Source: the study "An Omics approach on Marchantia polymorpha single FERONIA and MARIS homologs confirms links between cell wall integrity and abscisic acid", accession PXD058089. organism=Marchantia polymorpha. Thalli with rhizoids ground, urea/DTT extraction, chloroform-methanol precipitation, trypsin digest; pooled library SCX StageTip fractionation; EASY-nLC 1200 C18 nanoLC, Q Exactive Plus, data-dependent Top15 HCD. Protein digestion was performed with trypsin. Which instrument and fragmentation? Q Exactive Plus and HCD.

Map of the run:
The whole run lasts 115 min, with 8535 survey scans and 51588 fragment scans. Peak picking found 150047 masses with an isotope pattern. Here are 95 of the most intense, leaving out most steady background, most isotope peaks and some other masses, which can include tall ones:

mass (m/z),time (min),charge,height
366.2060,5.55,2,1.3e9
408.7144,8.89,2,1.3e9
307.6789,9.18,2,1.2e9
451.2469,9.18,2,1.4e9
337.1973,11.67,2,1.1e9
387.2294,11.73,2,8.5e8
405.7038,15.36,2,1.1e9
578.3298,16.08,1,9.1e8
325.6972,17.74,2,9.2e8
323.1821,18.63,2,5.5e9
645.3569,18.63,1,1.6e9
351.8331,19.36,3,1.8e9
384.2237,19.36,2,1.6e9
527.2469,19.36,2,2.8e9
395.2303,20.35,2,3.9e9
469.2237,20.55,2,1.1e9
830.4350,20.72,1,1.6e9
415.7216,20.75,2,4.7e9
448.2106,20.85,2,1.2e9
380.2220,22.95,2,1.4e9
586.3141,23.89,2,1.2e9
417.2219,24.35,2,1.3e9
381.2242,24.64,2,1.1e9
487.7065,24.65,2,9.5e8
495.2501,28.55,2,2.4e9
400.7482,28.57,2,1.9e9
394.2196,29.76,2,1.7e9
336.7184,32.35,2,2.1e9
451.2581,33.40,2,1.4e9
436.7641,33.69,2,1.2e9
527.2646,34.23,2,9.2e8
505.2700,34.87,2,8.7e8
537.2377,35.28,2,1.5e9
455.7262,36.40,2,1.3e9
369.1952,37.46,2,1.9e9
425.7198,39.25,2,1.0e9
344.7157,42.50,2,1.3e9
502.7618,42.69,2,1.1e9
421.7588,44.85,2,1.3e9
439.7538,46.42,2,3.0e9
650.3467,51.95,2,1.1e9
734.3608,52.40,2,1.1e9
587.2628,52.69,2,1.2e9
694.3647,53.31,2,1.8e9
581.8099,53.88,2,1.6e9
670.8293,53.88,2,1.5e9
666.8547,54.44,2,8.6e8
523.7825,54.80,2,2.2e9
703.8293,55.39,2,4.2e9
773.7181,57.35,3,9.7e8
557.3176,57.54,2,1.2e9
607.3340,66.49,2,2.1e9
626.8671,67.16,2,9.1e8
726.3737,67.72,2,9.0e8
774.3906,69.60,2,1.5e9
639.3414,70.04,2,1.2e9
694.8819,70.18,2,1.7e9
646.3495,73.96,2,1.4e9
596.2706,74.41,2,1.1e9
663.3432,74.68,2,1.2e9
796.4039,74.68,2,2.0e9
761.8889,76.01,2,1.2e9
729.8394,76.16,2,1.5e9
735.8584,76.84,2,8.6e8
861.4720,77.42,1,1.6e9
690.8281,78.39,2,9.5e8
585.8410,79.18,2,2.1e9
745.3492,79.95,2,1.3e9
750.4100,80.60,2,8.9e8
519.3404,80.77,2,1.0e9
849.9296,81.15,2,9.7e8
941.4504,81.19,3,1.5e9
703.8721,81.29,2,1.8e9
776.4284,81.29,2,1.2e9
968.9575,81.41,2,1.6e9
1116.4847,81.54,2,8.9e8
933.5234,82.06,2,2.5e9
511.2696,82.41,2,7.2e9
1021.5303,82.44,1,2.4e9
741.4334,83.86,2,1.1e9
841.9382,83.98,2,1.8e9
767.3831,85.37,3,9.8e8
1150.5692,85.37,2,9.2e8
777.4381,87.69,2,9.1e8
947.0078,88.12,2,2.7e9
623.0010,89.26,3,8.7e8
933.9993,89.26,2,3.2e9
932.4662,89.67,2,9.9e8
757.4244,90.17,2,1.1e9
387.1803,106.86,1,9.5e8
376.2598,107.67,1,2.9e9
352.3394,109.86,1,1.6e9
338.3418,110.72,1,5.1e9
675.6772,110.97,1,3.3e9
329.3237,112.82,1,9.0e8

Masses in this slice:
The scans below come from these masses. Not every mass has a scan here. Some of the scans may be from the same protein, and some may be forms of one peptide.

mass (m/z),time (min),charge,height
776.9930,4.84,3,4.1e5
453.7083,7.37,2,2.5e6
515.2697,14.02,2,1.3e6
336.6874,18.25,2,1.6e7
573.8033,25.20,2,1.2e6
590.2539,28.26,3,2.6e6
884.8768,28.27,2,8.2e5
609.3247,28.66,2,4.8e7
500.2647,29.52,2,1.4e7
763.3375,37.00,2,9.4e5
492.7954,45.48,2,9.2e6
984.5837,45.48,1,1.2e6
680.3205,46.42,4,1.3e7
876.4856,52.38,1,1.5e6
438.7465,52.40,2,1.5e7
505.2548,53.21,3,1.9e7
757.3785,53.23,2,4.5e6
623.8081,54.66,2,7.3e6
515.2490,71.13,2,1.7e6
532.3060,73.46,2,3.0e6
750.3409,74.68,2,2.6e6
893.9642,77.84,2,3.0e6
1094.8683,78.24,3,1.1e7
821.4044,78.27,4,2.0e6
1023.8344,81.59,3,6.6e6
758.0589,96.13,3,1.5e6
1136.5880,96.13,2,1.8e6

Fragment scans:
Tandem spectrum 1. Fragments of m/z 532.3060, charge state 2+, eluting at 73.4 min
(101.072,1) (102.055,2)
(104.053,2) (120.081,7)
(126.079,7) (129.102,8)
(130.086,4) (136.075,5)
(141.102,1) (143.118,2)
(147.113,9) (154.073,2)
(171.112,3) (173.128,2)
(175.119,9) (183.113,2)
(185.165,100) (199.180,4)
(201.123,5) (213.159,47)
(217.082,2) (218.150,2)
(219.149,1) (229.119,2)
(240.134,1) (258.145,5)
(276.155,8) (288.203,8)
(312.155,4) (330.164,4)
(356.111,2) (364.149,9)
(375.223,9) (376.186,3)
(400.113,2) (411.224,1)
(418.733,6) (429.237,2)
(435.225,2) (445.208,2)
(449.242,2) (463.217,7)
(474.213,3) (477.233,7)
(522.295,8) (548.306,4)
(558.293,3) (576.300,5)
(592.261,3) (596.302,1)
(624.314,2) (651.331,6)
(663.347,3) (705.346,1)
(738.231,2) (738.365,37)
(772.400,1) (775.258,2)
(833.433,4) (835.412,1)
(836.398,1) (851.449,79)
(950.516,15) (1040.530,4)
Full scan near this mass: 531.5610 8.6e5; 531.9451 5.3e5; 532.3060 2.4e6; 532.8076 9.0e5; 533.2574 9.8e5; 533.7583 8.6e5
Proposed sequence: IVISEFVEK (firm, 99%)
From: Mevalonate kinase (AXG93_725s1090, A0A176WDZ6)
Fragment assignments:
102.06  immonium E
120.08  immonium F
129.10  y1-H2O+
130.09  y1-NH3+
147.11  y1+
173.13  internal IS-CO
183.11  internal IS-H2O
185.17  a2+
201.12  internal IS
213.16  b2+
217.08  internal SE
229.12  internal VE
258.15  y2-H2O+
276.16  y2+
312.16  internal ISE-H2O
330.16  internal ISE
364.15  internal SEF
375.22  y3+
376.19  internal EFV
463.22  internal SEFV
477.23  internal ISEF
522.30  y4+
651.33  y5+
738.37  y6+
833.43  y7-H2O+
851.45  y7+
950.52  y8+

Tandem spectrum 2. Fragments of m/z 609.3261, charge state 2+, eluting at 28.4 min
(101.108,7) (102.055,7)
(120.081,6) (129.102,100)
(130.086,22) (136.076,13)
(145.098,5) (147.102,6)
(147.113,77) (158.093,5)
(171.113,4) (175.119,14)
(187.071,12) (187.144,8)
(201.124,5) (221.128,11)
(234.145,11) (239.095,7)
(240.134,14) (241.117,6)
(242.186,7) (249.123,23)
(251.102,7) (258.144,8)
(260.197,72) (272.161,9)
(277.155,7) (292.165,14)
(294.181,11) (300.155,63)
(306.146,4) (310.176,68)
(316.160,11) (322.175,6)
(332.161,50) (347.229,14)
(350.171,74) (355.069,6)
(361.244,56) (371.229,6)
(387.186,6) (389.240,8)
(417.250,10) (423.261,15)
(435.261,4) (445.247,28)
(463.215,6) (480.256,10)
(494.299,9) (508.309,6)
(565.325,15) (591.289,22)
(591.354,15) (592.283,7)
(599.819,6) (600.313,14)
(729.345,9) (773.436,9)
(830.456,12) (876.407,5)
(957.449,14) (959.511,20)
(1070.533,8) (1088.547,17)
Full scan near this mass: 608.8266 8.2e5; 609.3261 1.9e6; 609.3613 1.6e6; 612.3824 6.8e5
Proposed sequence: KEEGPTSVELK via the M+1 peak (firm, 99%)
From: HMA domain-containing protein (MARPO_0025s0037, A0A2R6XB97)
Fragment assignments:
101.11  a1+
102.06  immonium E
129.10  y1-H2O+
130.09  y1-NH3+
147.11  y1+
240.13  b2-H2O+
241.12  b2-NH3+
242.19  y2-H2O+
258.14  b2+
260.20  y2+
371.23  y3-H2O+
387.19  b3+
389.24  y3+
480.26  y9++
599.82  p-H2O++
600.31  p-NH3++
729.35  b7+
773.44  y7+
830.46  y8+
957.45  b9+
959.51  y9+
1070.53  b10+
1088.55  y10+

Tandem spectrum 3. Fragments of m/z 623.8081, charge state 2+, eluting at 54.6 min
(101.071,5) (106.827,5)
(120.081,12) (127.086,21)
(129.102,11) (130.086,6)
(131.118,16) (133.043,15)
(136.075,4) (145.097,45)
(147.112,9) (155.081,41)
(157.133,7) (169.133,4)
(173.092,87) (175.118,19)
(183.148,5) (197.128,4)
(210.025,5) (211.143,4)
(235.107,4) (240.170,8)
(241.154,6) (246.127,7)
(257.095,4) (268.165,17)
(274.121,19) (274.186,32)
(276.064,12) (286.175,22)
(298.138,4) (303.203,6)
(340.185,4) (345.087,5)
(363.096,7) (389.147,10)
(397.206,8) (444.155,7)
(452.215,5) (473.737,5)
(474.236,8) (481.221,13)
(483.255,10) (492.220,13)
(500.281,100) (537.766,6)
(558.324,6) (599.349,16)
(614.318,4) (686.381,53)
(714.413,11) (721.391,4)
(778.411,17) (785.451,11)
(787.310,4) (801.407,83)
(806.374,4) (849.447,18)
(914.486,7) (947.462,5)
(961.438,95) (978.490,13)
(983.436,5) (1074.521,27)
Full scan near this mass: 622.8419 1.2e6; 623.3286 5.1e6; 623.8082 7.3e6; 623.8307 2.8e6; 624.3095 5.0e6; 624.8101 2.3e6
Proposed sequence: TALC(cam)DSVPEVR (firm, 99%)
From: TOG domain-containing protein (Mp_6g12110, A0AAF6BR48)
Fragment assignments:
133.04  immonium C(cam)
145.10  a2+
155.08  b2-H2O+
169.13  internal VP-CO
173.09  b2+
175.12  y1+
197.13  internal VP
246.13  internal LC(cam)-CO
268.17  b3-H2O+
274.12  internal LC(cam)
274.19  y2+
276.06  internal C(cam)D
286.18  b3+
345.09  internal C(cam)DS-H2O
363.10  internal C(cam)DS
389.15  internal LC(cam)D
481.22  y8++
483.26  y4-NH3+
500.28  y4+
537.77  y9++
599.35  y5+
686.38  y6+
801.41  y7+
961.44  y8+
1074.52  y9+

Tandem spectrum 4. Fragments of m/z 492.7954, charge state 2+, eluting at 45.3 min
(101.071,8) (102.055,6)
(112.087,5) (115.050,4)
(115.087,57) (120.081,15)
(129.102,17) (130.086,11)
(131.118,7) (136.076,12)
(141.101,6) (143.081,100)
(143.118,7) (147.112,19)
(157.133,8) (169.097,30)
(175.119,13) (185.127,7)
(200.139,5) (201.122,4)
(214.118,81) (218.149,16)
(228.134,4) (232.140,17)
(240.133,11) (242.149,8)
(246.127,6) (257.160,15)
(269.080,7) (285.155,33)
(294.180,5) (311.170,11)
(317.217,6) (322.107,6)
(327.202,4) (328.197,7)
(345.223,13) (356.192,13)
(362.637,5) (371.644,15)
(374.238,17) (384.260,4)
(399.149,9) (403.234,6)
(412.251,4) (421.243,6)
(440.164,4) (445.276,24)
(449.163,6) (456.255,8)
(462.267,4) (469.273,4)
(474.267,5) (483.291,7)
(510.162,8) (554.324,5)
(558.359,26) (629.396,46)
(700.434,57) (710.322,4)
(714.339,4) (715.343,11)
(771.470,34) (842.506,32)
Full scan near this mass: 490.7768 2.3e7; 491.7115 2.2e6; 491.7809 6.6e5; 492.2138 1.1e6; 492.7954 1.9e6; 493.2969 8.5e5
Proposed sequence: AAAAAALAGVAK (firm, 99%)
From: Uncharacterized protein (AXG93_1231s1080, A0A176VSG8)
Fragment assignments:
115.09  a2+
129.10  y1-H2O+
130.09  y1-NH3+
143.08  b2+
147.11  y1+
157.13  internal AL-CO
185.13  internal AL
200.14  y2-H2O+
201.12  y2-NH3+
214.12  b3+
218.15  y2+
228.13  internal AGV
242.15  internal LAG
257.16  a4+
285.16  b4+
317.22  y3+
327.20  internal AAAL
328.20  a5+
356.19  b5+
374.24  y4+
445.28  y5+
558.36  y6+
629.40  y7+
700.43  y8+
771.47  y9+
842.51  y10+

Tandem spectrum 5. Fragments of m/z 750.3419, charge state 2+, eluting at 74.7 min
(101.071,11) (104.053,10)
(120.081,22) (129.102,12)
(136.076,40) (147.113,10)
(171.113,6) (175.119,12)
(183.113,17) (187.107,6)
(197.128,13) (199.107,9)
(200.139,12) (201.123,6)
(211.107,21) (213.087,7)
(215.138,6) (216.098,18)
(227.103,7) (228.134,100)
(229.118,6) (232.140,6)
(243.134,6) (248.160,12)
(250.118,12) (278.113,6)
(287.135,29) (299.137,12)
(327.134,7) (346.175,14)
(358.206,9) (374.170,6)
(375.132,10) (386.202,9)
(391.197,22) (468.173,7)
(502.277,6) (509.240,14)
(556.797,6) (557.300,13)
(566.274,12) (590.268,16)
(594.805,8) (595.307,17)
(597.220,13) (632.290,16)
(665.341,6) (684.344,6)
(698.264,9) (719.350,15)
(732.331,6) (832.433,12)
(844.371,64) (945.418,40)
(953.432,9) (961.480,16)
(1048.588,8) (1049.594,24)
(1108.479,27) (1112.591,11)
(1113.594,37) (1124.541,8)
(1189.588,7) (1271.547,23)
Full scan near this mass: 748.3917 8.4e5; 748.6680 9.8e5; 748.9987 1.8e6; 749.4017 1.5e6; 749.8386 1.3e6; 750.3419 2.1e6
Proposed sequence: MDQYEIMEQVGR via the M+1 peak (good, 85%)
From: non-specific serine/threonine protein kinase (Mp_5g04500, A0AAF6BEX3)
Fragment assignments:
101.07  immonium Q
104.05  immonium M
136.08  immonium Y
175.12  y1+
232.14  y2+
375.13  b3+
719.35  y6+
832.43  y7+
961.48  y8+
1124.54  y9+

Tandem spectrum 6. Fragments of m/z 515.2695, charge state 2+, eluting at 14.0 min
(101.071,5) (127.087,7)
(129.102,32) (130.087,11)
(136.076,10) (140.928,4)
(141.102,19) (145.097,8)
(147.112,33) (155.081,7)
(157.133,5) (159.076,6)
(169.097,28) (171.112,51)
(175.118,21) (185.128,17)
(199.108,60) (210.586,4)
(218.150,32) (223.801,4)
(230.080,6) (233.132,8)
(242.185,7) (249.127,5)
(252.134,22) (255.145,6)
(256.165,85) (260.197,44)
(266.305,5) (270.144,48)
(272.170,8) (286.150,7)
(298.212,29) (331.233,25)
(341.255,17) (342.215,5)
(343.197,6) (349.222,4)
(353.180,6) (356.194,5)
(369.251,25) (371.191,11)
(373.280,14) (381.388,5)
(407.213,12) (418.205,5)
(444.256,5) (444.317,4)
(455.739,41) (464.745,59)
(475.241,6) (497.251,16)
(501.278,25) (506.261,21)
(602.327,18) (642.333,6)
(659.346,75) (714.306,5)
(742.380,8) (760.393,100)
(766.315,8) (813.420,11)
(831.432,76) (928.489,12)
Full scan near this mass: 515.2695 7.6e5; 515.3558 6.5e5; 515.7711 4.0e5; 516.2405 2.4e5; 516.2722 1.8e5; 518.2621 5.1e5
Proposed sequence: TPATGTGATPR (firm, 99%)
From: non-specific serine/threonine protein kinase (Mp_5g04500, A0AAF6BEX3)
Fragment assignments:
141.10  internal PA-CO
159.08  internal TG
169.10  internal PA
171.11  a2+
175.12  y1+
199.11  b2+
252.13  b3-H2O+
255.15  y2-NH3+
270.14  b3+
272.17  y2+
343.20  a4+
353.18  b4-H2O+
356.19  y3-NH3+
371.19  b4+
407.21  y9-H2O++
444.26  y4+
455.74  y10-H2O++
464.75  y10++
501.28  y5+
506.26  p-H2O++
602.33  y6+
659.35  y7+
742.38  y8-H2O+
760.39  y8+
813.42  y9-H2O+
831.43  y9+
928.49  y10+

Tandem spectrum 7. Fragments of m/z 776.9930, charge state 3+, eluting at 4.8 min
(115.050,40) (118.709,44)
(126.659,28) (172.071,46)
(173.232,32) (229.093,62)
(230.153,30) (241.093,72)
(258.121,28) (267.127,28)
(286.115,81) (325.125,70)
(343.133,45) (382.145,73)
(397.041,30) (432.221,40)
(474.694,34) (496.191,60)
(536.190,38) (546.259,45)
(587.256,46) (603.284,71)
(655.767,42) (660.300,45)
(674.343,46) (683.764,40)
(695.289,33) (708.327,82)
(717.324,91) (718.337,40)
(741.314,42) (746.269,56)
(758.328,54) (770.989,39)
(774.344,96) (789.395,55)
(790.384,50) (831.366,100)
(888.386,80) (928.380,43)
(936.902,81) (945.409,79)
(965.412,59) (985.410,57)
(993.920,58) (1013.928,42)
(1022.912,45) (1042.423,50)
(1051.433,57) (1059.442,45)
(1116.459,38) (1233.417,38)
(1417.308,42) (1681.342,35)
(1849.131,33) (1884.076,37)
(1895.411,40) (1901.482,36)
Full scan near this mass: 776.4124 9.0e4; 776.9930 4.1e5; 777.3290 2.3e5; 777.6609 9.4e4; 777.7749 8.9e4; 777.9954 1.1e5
Proposed sequence: GGGGGGGGGGDKGGGGGGGGGGGGGGGGGGGGGGGGK (firm, 99%)
From: HMA domain-containing protein (MARPO_0025s0037, A0A2R6XB97)
Fragment assignments:
115.05  b2+
172.07  b3+
229.09  b4+
258.12  a5+
286.12  b5+
325.13  b6-H2O+
343.13  b6+
382.15  b7-H2O+
432.22  y6+
496.19  b9-H2O+
546.26  y8+
587.26  y19++
603.28  y9+
655.77  b21-NH3++
660.30  y10+
717.32  y11+
758.33  y25++
770.99  p-H2O+++
774.34  y12+
831.37  y13+
888.39  y14+
928.38  b14+
936.90  y29++
945.41  y15+
965.41  y30++
985.41  b15+
993.92  y31++
1013.93  y32-NH3++
1042.42  b16+
1059.44  y17+
1116.46  y18+

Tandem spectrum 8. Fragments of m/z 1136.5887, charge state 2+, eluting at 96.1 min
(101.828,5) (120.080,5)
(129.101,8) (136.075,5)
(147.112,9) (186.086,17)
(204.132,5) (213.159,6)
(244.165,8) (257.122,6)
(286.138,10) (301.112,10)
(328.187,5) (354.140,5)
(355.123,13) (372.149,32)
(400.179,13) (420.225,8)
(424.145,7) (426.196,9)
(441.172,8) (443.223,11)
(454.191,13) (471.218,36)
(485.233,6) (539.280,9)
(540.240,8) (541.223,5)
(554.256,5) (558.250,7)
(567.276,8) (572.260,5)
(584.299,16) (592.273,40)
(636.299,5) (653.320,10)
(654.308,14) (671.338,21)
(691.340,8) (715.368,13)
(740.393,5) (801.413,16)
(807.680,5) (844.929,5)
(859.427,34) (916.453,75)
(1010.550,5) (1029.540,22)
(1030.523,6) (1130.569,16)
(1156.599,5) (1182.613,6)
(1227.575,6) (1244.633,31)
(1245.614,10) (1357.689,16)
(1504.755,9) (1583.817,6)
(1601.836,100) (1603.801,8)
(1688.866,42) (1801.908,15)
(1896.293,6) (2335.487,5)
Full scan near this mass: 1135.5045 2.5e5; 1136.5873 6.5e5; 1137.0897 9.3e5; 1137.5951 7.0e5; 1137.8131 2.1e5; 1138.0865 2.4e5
Proposed sequence: ANADVLSPFLNTLGPAVGDC(cam)LK (firm, 98%)
From: TOG domain-containing protein (Mp_6g12110, A0AAF6BR48)
Fragment assignments:
120.08  immonium F
129.10  y1-H2O+
147.11  y1+
186.09  b2+
213.16  internal VL
257.12  b3+
286.14  internal ADV
301.11  internal NAD
328.19  internal DVL
354.14  b4-H2O+
355.12  b4-NH3+
372.15  b4+
400.18  internal NADV
420.23  y3+
443.22  a5+
454.19  b5-NH3+
471.22  b5+
567.28  b6-NH3+
584.30  b6+
592.27  y5+
653.32  b7-H2O+
654.31  b7-NH3+
671.34  b7+
691.34  y6+
801.41  y15++
844.93  y16++
859.43  y8+
916.45  y9+
1029.54  y10+
1130.57  y11+
1227.58  y12-NH3+
1244.63  y12+
1357.69  y13+
1504.76  y14+
1583.82  y15-H2O+
1601.84  y15+
1688.87  y16+
1801.91  y17+

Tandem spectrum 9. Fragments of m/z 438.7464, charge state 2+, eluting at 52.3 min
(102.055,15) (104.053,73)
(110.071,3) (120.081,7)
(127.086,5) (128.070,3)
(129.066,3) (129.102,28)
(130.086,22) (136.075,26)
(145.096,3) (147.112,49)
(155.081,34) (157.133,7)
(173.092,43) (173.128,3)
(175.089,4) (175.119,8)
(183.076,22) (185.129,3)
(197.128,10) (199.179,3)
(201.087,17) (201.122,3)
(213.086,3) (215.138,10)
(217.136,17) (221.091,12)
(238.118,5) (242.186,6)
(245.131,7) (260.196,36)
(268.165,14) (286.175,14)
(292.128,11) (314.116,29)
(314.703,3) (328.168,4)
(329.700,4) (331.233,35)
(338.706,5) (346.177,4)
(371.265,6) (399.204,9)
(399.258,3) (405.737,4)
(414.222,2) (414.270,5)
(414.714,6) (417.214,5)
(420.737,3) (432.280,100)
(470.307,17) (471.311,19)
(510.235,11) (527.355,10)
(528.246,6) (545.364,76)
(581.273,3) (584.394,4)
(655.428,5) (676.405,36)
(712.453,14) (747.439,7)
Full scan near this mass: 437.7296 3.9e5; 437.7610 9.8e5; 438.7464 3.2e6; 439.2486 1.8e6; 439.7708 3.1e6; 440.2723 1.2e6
Proposed sequence: EAMLTALK (firm, 99%)
From: TOG domain-containing protein (Mp_6g12110, A0AAF6BR48)
Fragment assignments:
102.06  a1+
104.05  immonium M
129.10  y1-H2O+
130.09  y1-NH3+
147.11  y1+
157.13  internal AL-CO
173.09  a2+
183.08  b2-H2O+
185.13  internal AL
197.13  internal LT-H2O
201.09  b2+
215.14  internal LT
217.14  internal ML-CO
242.19  y2-H2O+
245.13  internal ML
260.20  y2+
268.17  internal LTA-H2O
286.18  internal LTA
314.12  b3-H2O+
328.17  internal MLT-H2O
329.70  y6-H2O++
331.23  y3+
338.71  y6++
346.18  internal MLT
399.26  internal LTAL
414.27  y4-H2O+
417.21  internal AMLT
432.28  y4+
527.36  y5-H2O+
528.25  b5-H2O+
545.36  y5+
676.41  y6+
747.44  y7+

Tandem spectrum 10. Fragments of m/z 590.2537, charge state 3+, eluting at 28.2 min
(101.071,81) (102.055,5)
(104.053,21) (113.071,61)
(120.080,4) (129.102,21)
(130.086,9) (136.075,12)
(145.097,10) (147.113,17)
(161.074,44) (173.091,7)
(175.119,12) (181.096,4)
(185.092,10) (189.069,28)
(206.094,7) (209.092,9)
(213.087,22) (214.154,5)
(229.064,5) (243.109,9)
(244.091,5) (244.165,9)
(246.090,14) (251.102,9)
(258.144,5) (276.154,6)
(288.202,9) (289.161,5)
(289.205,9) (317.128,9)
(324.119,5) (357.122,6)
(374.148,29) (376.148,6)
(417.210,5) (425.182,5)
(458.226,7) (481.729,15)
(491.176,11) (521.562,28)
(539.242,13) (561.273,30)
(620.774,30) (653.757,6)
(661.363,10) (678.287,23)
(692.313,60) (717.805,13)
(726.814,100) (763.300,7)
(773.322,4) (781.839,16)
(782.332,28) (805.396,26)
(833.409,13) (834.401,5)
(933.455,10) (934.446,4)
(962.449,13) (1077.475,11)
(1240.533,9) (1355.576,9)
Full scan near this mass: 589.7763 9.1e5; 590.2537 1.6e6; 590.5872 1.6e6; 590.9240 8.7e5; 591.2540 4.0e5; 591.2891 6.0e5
Proposed sequence: GMQPDYDEGDRTQEK (firm, 99%)
From: non-specific serine/threonine protein kinase (Mp_5g04500, A0AAF6BEX3)
Fragment assignments:
101.07  immonium Q
102.06  immonium E
104.05  immonium M
129.10  y1-H2O+
130.09  y1-NH3+
136.08  immonium Y
147.11  y1+
161.07  a2+
185.09  internal PD-CO
189.07  b2+
213.09  internal PD
258.14  y2-H2O+
276.15  y2+
317.13  b3+
376.15  internal PDY
417.21  y7++
481.73  y8++
491.18  internal PDYD
539.24  y9++
620.77  y10++
661.36  y5+
678.29  y11++
717.81  y12-H2O++
726.81  y12++
781.84  y13-H2O++
782.33  y13-NH3++
833.41  y7+
962.45  y8+
1077.48  y9+
1240.53  y10+
1355.58  y11+

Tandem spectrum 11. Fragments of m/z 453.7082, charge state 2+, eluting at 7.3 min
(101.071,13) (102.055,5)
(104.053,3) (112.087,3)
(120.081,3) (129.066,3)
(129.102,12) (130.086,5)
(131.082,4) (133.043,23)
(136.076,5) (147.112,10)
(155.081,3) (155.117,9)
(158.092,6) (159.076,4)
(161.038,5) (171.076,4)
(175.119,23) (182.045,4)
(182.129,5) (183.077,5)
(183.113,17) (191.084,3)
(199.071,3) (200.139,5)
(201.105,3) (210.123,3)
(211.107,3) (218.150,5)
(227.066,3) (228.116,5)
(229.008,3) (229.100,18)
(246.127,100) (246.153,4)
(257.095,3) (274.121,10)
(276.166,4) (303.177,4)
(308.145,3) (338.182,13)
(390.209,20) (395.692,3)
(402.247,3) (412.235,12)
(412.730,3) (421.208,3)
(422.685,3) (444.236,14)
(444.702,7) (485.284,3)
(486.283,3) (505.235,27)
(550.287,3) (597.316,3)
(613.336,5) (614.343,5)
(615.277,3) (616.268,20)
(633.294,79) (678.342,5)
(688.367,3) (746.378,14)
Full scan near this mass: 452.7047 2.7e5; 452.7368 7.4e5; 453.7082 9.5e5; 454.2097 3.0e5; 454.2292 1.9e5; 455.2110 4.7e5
Proposed sequence: C(cam)LQDNTR (firm, 99%)
From: TOG domain-containing protein (Mp_6g12110, A0AAF6BR48)
Fragment assignments:
101.07  immonium Q
112.09  immonium R-NH3
133.04  a1+
158.09  y1-NH3+
175.12  y1+
246.13  a2+
274.12  b2+
276.17  y2+
308.15  y5-H2O++
390.21  y3+
444.70  p-H2O++
505.24  y4+
615.28  y5-H2O+
616.27  y5-NH3+
633.29  y5+
746.38  y6+

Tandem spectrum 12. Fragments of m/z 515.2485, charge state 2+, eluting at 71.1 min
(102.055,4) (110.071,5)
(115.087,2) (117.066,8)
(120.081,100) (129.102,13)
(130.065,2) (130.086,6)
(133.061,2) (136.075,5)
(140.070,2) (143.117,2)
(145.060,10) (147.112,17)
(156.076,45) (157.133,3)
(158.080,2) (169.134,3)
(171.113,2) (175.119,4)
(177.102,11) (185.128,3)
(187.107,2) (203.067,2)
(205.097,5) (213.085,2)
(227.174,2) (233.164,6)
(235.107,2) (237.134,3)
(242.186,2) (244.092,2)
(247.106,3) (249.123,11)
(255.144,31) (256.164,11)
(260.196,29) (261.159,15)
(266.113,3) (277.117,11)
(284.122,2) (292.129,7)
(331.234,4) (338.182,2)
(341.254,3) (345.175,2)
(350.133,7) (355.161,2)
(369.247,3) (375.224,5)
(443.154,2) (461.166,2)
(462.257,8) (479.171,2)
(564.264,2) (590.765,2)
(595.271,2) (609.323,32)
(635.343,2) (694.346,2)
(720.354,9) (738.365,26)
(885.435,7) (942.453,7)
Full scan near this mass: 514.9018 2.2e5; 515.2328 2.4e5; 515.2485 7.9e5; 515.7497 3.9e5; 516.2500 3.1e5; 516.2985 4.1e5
Proposed sequence: SGFEFSDLK (firm, 99%)
From: Tyrosinase copper-binding domain-containing protein (AXG93_2615s1220, A0A176WCM7)
Fragment assignments:
102.06  immonium E
117.07  a2+
120.08  immonium F
129.10  y1-H2O+
130.09  y1-NH3+
145.06  b2+
147.11  y1+
177.10  internal GF-CO
203.07  internal SD
205.10  internal GF
235.11  internal FS
242.19  y2-H2O+
249.12  internal FE-CO
260.20  y2+
277.12  internal FE
292.13  b3+
350.13  internal FSD
375.22  y3+
462.26  y4+
609.32  y5+
720.35  y6-H2O+
738.37  y6+
885.44  y7+
942.45  y8+

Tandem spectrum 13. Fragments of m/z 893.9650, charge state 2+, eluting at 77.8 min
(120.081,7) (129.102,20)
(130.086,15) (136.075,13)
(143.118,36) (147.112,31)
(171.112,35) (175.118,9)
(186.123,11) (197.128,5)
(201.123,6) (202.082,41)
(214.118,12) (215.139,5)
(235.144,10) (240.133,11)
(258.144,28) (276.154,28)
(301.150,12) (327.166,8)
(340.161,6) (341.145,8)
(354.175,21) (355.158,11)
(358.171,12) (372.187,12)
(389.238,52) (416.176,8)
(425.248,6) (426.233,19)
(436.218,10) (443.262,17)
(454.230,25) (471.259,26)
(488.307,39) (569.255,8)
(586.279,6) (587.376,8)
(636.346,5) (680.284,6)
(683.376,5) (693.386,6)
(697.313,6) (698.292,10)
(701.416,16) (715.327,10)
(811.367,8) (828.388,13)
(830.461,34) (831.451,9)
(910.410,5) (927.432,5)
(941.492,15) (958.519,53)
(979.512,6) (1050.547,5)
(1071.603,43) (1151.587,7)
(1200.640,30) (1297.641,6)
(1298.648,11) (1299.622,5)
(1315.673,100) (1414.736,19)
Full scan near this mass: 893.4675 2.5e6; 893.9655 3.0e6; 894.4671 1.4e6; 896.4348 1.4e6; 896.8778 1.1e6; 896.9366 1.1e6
Proposed sequence: GLSNVDELQENVVLEK via the M+1 peak (firm, 99%)
From: Tyrosinase copper-binding domain-containing protein (AXG93_2615s1220, A0A176WCM7)
Fragment assignments:
129.10  y1-H2O+
130.09  y1-NH3+
143.12  a2+
147.11  y1+
171.11  b2+
186.12  internal NV-CO
201.12  internal LS
202.08  internal SN
214.12  internal NV
240.13  b3-H2O+
258.14  b3+
276.15  y2+
301.15  internal SNV
354.18  b4-H2O+
355.16  b4-NH3+
372.19  b4+
389.24  y3+
416.18  internal SNVD
443.26  a5+
454.23  b5-NH3+
471.26  b5+
488.31  y4+
569.26  b6-NH3+
586.28  b6+
587.38  y5+
697.31  b7-H2O+
698.29  b7-NH3+
701.42  y6+
715.33  b7+
830.46  y7+
941.49  y8-NH3+
958.52  y8+
1071.60  y9+
1200.64  y10+
1315.67  y11+
1414.74  y12+

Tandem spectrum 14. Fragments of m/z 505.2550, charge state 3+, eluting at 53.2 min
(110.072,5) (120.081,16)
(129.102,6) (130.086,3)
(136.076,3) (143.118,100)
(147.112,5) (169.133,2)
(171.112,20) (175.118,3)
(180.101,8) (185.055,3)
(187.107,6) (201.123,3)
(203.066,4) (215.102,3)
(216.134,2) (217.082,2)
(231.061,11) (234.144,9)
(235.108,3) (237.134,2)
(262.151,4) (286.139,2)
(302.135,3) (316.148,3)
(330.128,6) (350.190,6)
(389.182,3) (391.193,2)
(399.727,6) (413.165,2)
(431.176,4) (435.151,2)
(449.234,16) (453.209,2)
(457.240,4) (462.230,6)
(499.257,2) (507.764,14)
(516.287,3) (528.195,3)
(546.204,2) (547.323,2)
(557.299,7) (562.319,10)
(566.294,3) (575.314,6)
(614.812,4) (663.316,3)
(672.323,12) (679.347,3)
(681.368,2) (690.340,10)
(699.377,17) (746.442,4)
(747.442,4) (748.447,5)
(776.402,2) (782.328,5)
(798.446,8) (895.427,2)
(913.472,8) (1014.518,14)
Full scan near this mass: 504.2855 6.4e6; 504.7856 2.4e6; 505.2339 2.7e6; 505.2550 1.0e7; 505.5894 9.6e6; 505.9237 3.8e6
Proposed sequence: GIDDVTDVHISQSK (firm, 99%)
From: HMA domain-containing protein (MARPO_0025s0037, A0A2R6XB97)
Fragment assignments:
110.07  immonium H
129.10  y1-H2O+
130.09  y1-NH3+
143.12  a2+
147.11  y1+
171.11  b2+
187.11  internal DV-CO
201.12  internal VT
203.07  internal DD-CO
215.10  internal DV
216.13  y2-H2O+
217.08  internal TD
231.06  internal DD
234.14  y2+
237.13  internal VH
286.14  b3+
316.15  internal DVT
330.13  internal DDV
350.19  y6++
399.73  y7++
431.18  internal DDVT
449.23  y4+
453.21  internal TDVH
457.24  y8++
507.76  y9++
557.30  y10++
562.32  y5+
614.81  y11++
663.32  y12-H2O++
672.32  y12++
681.37  y6-H2O+
699.38  y6+
798.45  y7+
913.47  y8+
1014.52  y9+

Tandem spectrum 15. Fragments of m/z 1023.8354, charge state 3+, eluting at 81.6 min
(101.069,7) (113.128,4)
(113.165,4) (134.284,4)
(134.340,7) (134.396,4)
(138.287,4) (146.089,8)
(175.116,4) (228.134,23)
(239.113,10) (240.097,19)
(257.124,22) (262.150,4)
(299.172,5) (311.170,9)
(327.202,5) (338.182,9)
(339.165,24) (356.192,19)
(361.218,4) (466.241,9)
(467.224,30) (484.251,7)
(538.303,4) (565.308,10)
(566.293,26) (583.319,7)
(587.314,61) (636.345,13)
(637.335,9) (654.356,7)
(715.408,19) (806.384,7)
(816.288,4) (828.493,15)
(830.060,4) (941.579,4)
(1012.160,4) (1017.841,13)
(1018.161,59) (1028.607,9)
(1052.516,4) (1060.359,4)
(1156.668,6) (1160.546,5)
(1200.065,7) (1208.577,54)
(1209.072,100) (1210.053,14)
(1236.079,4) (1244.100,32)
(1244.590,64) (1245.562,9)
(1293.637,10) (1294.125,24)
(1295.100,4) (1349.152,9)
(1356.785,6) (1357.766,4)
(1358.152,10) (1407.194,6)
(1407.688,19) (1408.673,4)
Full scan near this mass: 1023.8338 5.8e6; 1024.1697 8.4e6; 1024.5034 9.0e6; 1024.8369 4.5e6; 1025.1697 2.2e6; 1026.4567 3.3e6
Proposed sequence: QQVQVAPSEEEEDEDSLQSILKPEVSR (firm, 99%)
From: Uncharacterized protein (AXG93_59s1230, A0A176W2I9)
Fragment assignments:
101.07  a1+
175.12  y1+
228.13  internal QV
239.11  b2-H2O+
240.10  b2-NH3+
257.12  b2+
262.15  y2+
299.17  internal QVA
327.20  internal VQV
338.18  b3-H2O+
339.17  b3-NH3+
356.19  b3+
361.22  y3+
466.24  b4-H2O+
467.22  b4-NH3+
484.25  b4+
565.31  b5-H2O+
566.29  b5-NH3+
583.32  b5+
587.31  y5+
636.35  b6-H2O+
637.34  b6-NH3+
654.36  b6+
715.41  y6+
828.49  y7+
941.58  y8+
1018.16  p-NH3+++
1028.61  y9+
1156.67  y10+
1200.07  y21-NH3++
1208.58  y21++
1209.07  y21++ isotope
1244.10  y22++
1356.79  y12+
1407.19  y25++

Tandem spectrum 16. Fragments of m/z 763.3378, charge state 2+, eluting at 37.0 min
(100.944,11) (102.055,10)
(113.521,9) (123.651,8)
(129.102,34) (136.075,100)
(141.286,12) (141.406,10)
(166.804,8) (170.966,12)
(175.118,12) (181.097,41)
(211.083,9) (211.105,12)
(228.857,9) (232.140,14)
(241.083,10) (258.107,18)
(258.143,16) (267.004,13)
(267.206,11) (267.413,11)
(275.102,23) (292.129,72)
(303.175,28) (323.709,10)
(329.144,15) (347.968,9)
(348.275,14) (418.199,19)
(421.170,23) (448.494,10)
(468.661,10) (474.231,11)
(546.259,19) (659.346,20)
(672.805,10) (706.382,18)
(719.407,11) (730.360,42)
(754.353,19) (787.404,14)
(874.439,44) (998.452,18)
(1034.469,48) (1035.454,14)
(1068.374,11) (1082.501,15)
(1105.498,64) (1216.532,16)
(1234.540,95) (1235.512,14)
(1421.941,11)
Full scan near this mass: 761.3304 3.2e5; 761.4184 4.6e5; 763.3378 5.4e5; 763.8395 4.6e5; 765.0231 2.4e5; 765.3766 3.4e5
Proposed sequence: YQEAC(cam)SQLQDAGR (firm, 99%)
From: Uncharacterized protein (AXG93_59s1230, A0A176W2I9)
Fragment assignments:
102.06  immonium E
136.08  immonium Y
175.12  y1+
232.14  y2+
258.11  internal QE
275.10  b2-NH3+
292.13  b2+
303.18  y3+
329.14  internal QEA
418.20  y4+
421.17  b3+
546.26  y5+
659.35  y6+
672.81  y12-H2O++
787.40  y7+
874.44  y8+
1034.47  y9+
1105.50  y10+
1216.53  y11-H2O+
1234.54  y11+

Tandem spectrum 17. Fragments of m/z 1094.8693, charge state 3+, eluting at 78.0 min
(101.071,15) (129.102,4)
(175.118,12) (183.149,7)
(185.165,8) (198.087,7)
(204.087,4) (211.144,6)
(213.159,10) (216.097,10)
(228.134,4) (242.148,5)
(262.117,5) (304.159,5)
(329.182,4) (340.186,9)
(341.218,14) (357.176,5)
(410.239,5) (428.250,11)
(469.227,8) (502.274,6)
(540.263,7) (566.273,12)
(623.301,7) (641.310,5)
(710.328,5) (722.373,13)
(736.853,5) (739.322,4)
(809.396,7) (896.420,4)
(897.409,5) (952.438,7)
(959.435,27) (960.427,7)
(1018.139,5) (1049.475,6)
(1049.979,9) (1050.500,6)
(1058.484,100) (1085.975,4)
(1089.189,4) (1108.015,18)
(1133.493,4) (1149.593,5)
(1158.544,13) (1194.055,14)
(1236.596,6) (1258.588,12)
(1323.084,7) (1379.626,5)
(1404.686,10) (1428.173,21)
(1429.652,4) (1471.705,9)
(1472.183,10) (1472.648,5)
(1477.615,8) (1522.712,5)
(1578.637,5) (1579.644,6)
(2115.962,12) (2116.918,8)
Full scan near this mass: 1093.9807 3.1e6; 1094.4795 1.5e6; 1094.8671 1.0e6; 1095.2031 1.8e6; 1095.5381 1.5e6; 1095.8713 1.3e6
Proposed sequence: VLQSPIEEATVPTPETISQEDEEQKAEER (firm, 99%)
From: Mevalonate kinase (AXG93_725s1090, A0A176WDZ6)
Fragment assignments:
101.07  immonium Q
175.12  y1+
183.15  internal PI-CO
185.17  a2+
198.09  internal QS-H2O
211.14  internal PI
213.16  b2+
216.10  internal QS
242.15  internal LQ
304.16  y2+
329.18  internal LQS
340.19  internal PIE
341.22  b3+
410.24  b4-H2O+
428.25  b4+
469.23  internal PIEE
540.26  internal PIEEA
641.31  internal PIEEAT
739.32  y12++
959.44  y16++
1049.48  y18-H2O++
1049.98  y18-NH3++
1058.48  y18++
1089.19  p-NH3+++
1108.02  y19++
1133.49  y9+
1158.54  y20++
1194.06  y21++
1258.59  y22++
1428.17  y25++
2115.96  y18+

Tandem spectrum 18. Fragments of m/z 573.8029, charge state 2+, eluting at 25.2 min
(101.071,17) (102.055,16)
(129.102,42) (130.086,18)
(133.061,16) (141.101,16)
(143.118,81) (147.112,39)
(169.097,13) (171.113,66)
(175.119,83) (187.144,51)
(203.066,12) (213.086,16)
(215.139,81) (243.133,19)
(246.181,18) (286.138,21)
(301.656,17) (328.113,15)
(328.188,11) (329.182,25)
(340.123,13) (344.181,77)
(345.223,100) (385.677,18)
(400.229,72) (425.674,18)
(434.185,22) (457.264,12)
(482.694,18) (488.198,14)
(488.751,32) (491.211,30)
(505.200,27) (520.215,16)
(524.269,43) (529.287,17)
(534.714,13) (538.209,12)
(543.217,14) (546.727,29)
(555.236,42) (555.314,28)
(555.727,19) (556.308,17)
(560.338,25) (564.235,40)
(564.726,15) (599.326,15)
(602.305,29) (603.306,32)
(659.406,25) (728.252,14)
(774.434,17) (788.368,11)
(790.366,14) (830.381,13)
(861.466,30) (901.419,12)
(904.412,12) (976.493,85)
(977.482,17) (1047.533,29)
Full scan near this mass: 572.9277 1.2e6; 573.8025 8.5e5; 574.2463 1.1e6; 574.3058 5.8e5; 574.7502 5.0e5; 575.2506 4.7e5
Proposed sequence: VADSDVADKVK (firm, 99%)
From: Fungal lipase-type domain-containing protein (AXG93_3884s1510, A0A176WBZ0)
Fragment assignments:
129.10  y1-H2O+
130.09  y1-NH3+
143.12  a2+
147.11  y1+
171.11  b2+
246.18  y2+
286.14  b3+
488.20  b5+
488.75  y9++
524.27  y10++
560.34  y5+
659.41  y6+
774.43  y7+
861.47  y8+
901.42  b9+
976.49  y9+
1047.53  y10+

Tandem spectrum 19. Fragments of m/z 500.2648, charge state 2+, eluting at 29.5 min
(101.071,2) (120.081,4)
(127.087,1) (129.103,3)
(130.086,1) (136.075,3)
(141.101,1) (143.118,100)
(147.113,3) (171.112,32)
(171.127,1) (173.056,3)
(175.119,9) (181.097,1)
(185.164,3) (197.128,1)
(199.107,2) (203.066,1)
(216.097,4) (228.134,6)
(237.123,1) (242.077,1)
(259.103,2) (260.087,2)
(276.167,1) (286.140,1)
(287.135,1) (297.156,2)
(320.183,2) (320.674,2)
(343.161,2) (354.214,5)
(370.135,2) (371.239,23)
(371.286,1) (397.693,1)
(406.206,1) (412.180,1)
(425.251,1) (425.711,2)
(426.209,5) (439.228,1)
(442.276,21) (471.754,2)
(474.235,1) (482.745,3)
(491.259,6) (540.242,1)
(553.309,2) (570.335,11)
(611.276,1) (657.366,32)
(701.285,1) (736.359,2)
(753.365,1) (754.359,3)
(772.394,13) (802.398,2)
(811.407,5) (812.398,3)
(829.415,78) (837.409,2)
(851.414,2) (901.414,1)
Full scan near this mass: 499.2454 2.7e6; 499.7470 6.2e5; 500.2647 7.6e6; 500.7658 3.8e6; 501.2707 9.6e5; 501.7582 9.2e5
Proposed sequence: GLGDSQAPVR (firm, 99%)
From: TOG domain-containing protein (Mp_6g12110, A0AAF6BR48)
Fragment assignments:
101.07  immonium Q
143.12  a2+
171.11  b2+
173.06  internal GD
175.12  y1+
197.13  internal PV
203.07  internal DS
216.10  internal SQ
228.13  b3+
242.08  internal GDS-H2O
260.09  internal GDS
286.14  internal LGD
287.14  internal SQA
297.16  internal QAP
320.18  y6-H2O++
320.67  y6-NH3++
343.16  b4+
354.21  y3-NH3+
371.24  y3+
406.21  y8-H2O++
412.18  b5-H2O+
425.25  y4-NH3+
442.28  y4+
471.75  y9++
491.26  p-H2O++
540.24  b6-H2O+
553.31  y5-NH3+
570.34  y5+
611.28  b7-H2O+
657.37  y6+
772.39  y7+
811.41  y8-H2O+
829.42  y8+

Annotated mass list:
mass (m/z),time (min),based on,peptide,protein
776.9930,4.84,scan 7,GGGGGGGGGGDKGGGGGGGGGGGGGGGGGGGGGGGGK,HMA domain-containing protein (A0A2R6XB97)
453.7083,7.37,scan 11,C(cam)LQDNTR,TOG domain-containing protein (A0AAF6BR48)
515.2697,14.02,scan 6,TPATGTGATPR,non-specific serine/threonine protein kinase (A0AAF6BEX3)
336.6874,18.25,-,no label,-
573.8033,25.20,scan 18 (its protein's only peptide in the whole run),VADSDVADKVK,Fungal lipase-type domain-containing protein (A0A176WBZ0) (rests on one peptide)
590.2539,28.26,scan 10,GMQPDYDEGDRTQEK,non-specific serine/threonine protein kinase (A0AAF6BEX3)
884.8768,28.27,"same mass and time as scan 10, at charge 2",GMQPDYDEGDRTQEK,non-specific serine/threonine protein kinase (A0AAF6BEX3)
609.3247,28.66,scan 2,KEEGPTSVELK via the M+1 peak,HMA domain-containing protein (A0A2R6XB97)
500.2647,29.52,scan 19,GLGDSQAPVR,TOG domain-containing protein (A0AAF6BR48)
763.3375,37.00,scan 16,YQEAC(cam)SQLQDAGR,Uncharacterized protein (A0A176W2I9)
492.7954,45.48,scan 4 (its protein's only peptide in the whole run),AAAAAALAGVAK,Uncharacterized protein (A0A176VSG8) (rests on one peptide)
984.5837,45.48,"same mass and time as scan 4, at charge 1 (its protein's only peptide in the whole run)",AAAAAALAGVAK,Uncharacterized protein (A0A176VSG8) (rests on one peptide)
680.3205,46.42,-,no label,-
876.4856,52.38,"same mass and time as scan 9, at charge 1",EAMLTALK,TOG domain-containing protein (A0AAF6BR48)
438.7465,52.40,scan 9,EAMLTALK,TOG domain-containing protein (A0AAF6BR48)
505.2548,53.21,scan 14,GIDDVTDVHISQSK,HMA domain-containing protein (A0A2R6XB97)
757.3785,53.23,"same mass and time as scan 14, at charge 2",GIDDVTDVHISQSK,HMA domain-containing protein (A0A2R6XB97)
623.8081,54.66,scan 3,TALC(cam)DSVPEVR,TOG domain-containing protein (A0AAF6BR48)
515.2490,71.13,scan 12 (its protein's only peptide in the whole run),SGFEFSDLK,Tyrosinase copper-binding domain-containing protein (A0A176WCM7) (rests on one peptide)
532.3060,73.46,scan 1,IVISEFVEK,Mevalonate kinase (A0A176WDZ6)
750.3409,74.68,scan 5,MDQYEIMEQVGR via the M+1 peak,non-specific serine/threonine protein kinase (A0AAF6BEX3)
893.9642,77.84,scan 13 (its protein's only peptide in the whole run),GLSNVDELQENVVLEK via the M+1 peak,Tyrosinase copper-binding domain-containing protein (A0A176WCM7) (rests on one peptide)
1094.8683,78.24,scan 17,VLQSPIEEATVPTPETISQEDEEQKAEER,Mevalonate kinase (A0A176WDZ6)
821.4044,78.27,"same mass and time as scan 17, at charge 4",VLQSPIEEATVPTPETISQEDEEQKAEER,Mevalonate kinase (A0A176WDZ6)
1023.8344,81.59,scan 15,QQVQVAPSEEEEDEDSLQSILKPEVSR,Uncharacterized protein (A0A176W2I9)
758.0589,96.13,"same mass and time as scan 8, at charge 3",ANADVLSPFLNTLGPAVGDC(cam)LK,TOG domain-containing protein (A0AAF6BR48)
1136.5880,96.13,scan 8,ANADVLSPFLNTLGPAVGDC(cam)LK,TOG domain-containing protein (A0AAF6BR48)

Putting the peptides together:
- Scans 1 and 17: 2 peptides of Mevalonate kinase (AXG93_725s1090, A0A176WDZ6). These scans cover residues 212-220 and 401-429 of its 561 residues.
- Scans 2, 7 and 14: 3 peptides of HMA domain-containing protein (MARPO_0025s0037, A0A2R6XB97). These scans cover residues 37-73, 249-259 and 277-290 of its 322 residues.
- Scans 3, 8, 9, 11 and 19: 5 peptides of TOG domain-containing protein (Mp_6g12110, A0AAF6BR48). These scans cover residues 1978-1988, 2125-2134, 2326-2332, 2372-2379 and 2548-2569 of its 2631 residues.
- Scans 5, 6 and 10: 3 peptides of non-specific serine/threonine protein kinase (Mp_5g04500, A0AAF6BEX3). These scans cover residues 5-16, 488-498 and 731-745 of its 921 residues.
- Scans 12 and 13: 2 peptides of Tyrosinase copper-binding domain-containing protein (AXG93_2615s1220, A0A176WCM7). These scans cover residues 527-542 and 642-650 of its 654 residues.
- Scans 15 and 16: 2 peptides of Uncharacterized protein (AXG93_59s1230, A0A176W2I9). These scans cover residues 1019-1045 and 1180-1192 of its 1335 residues.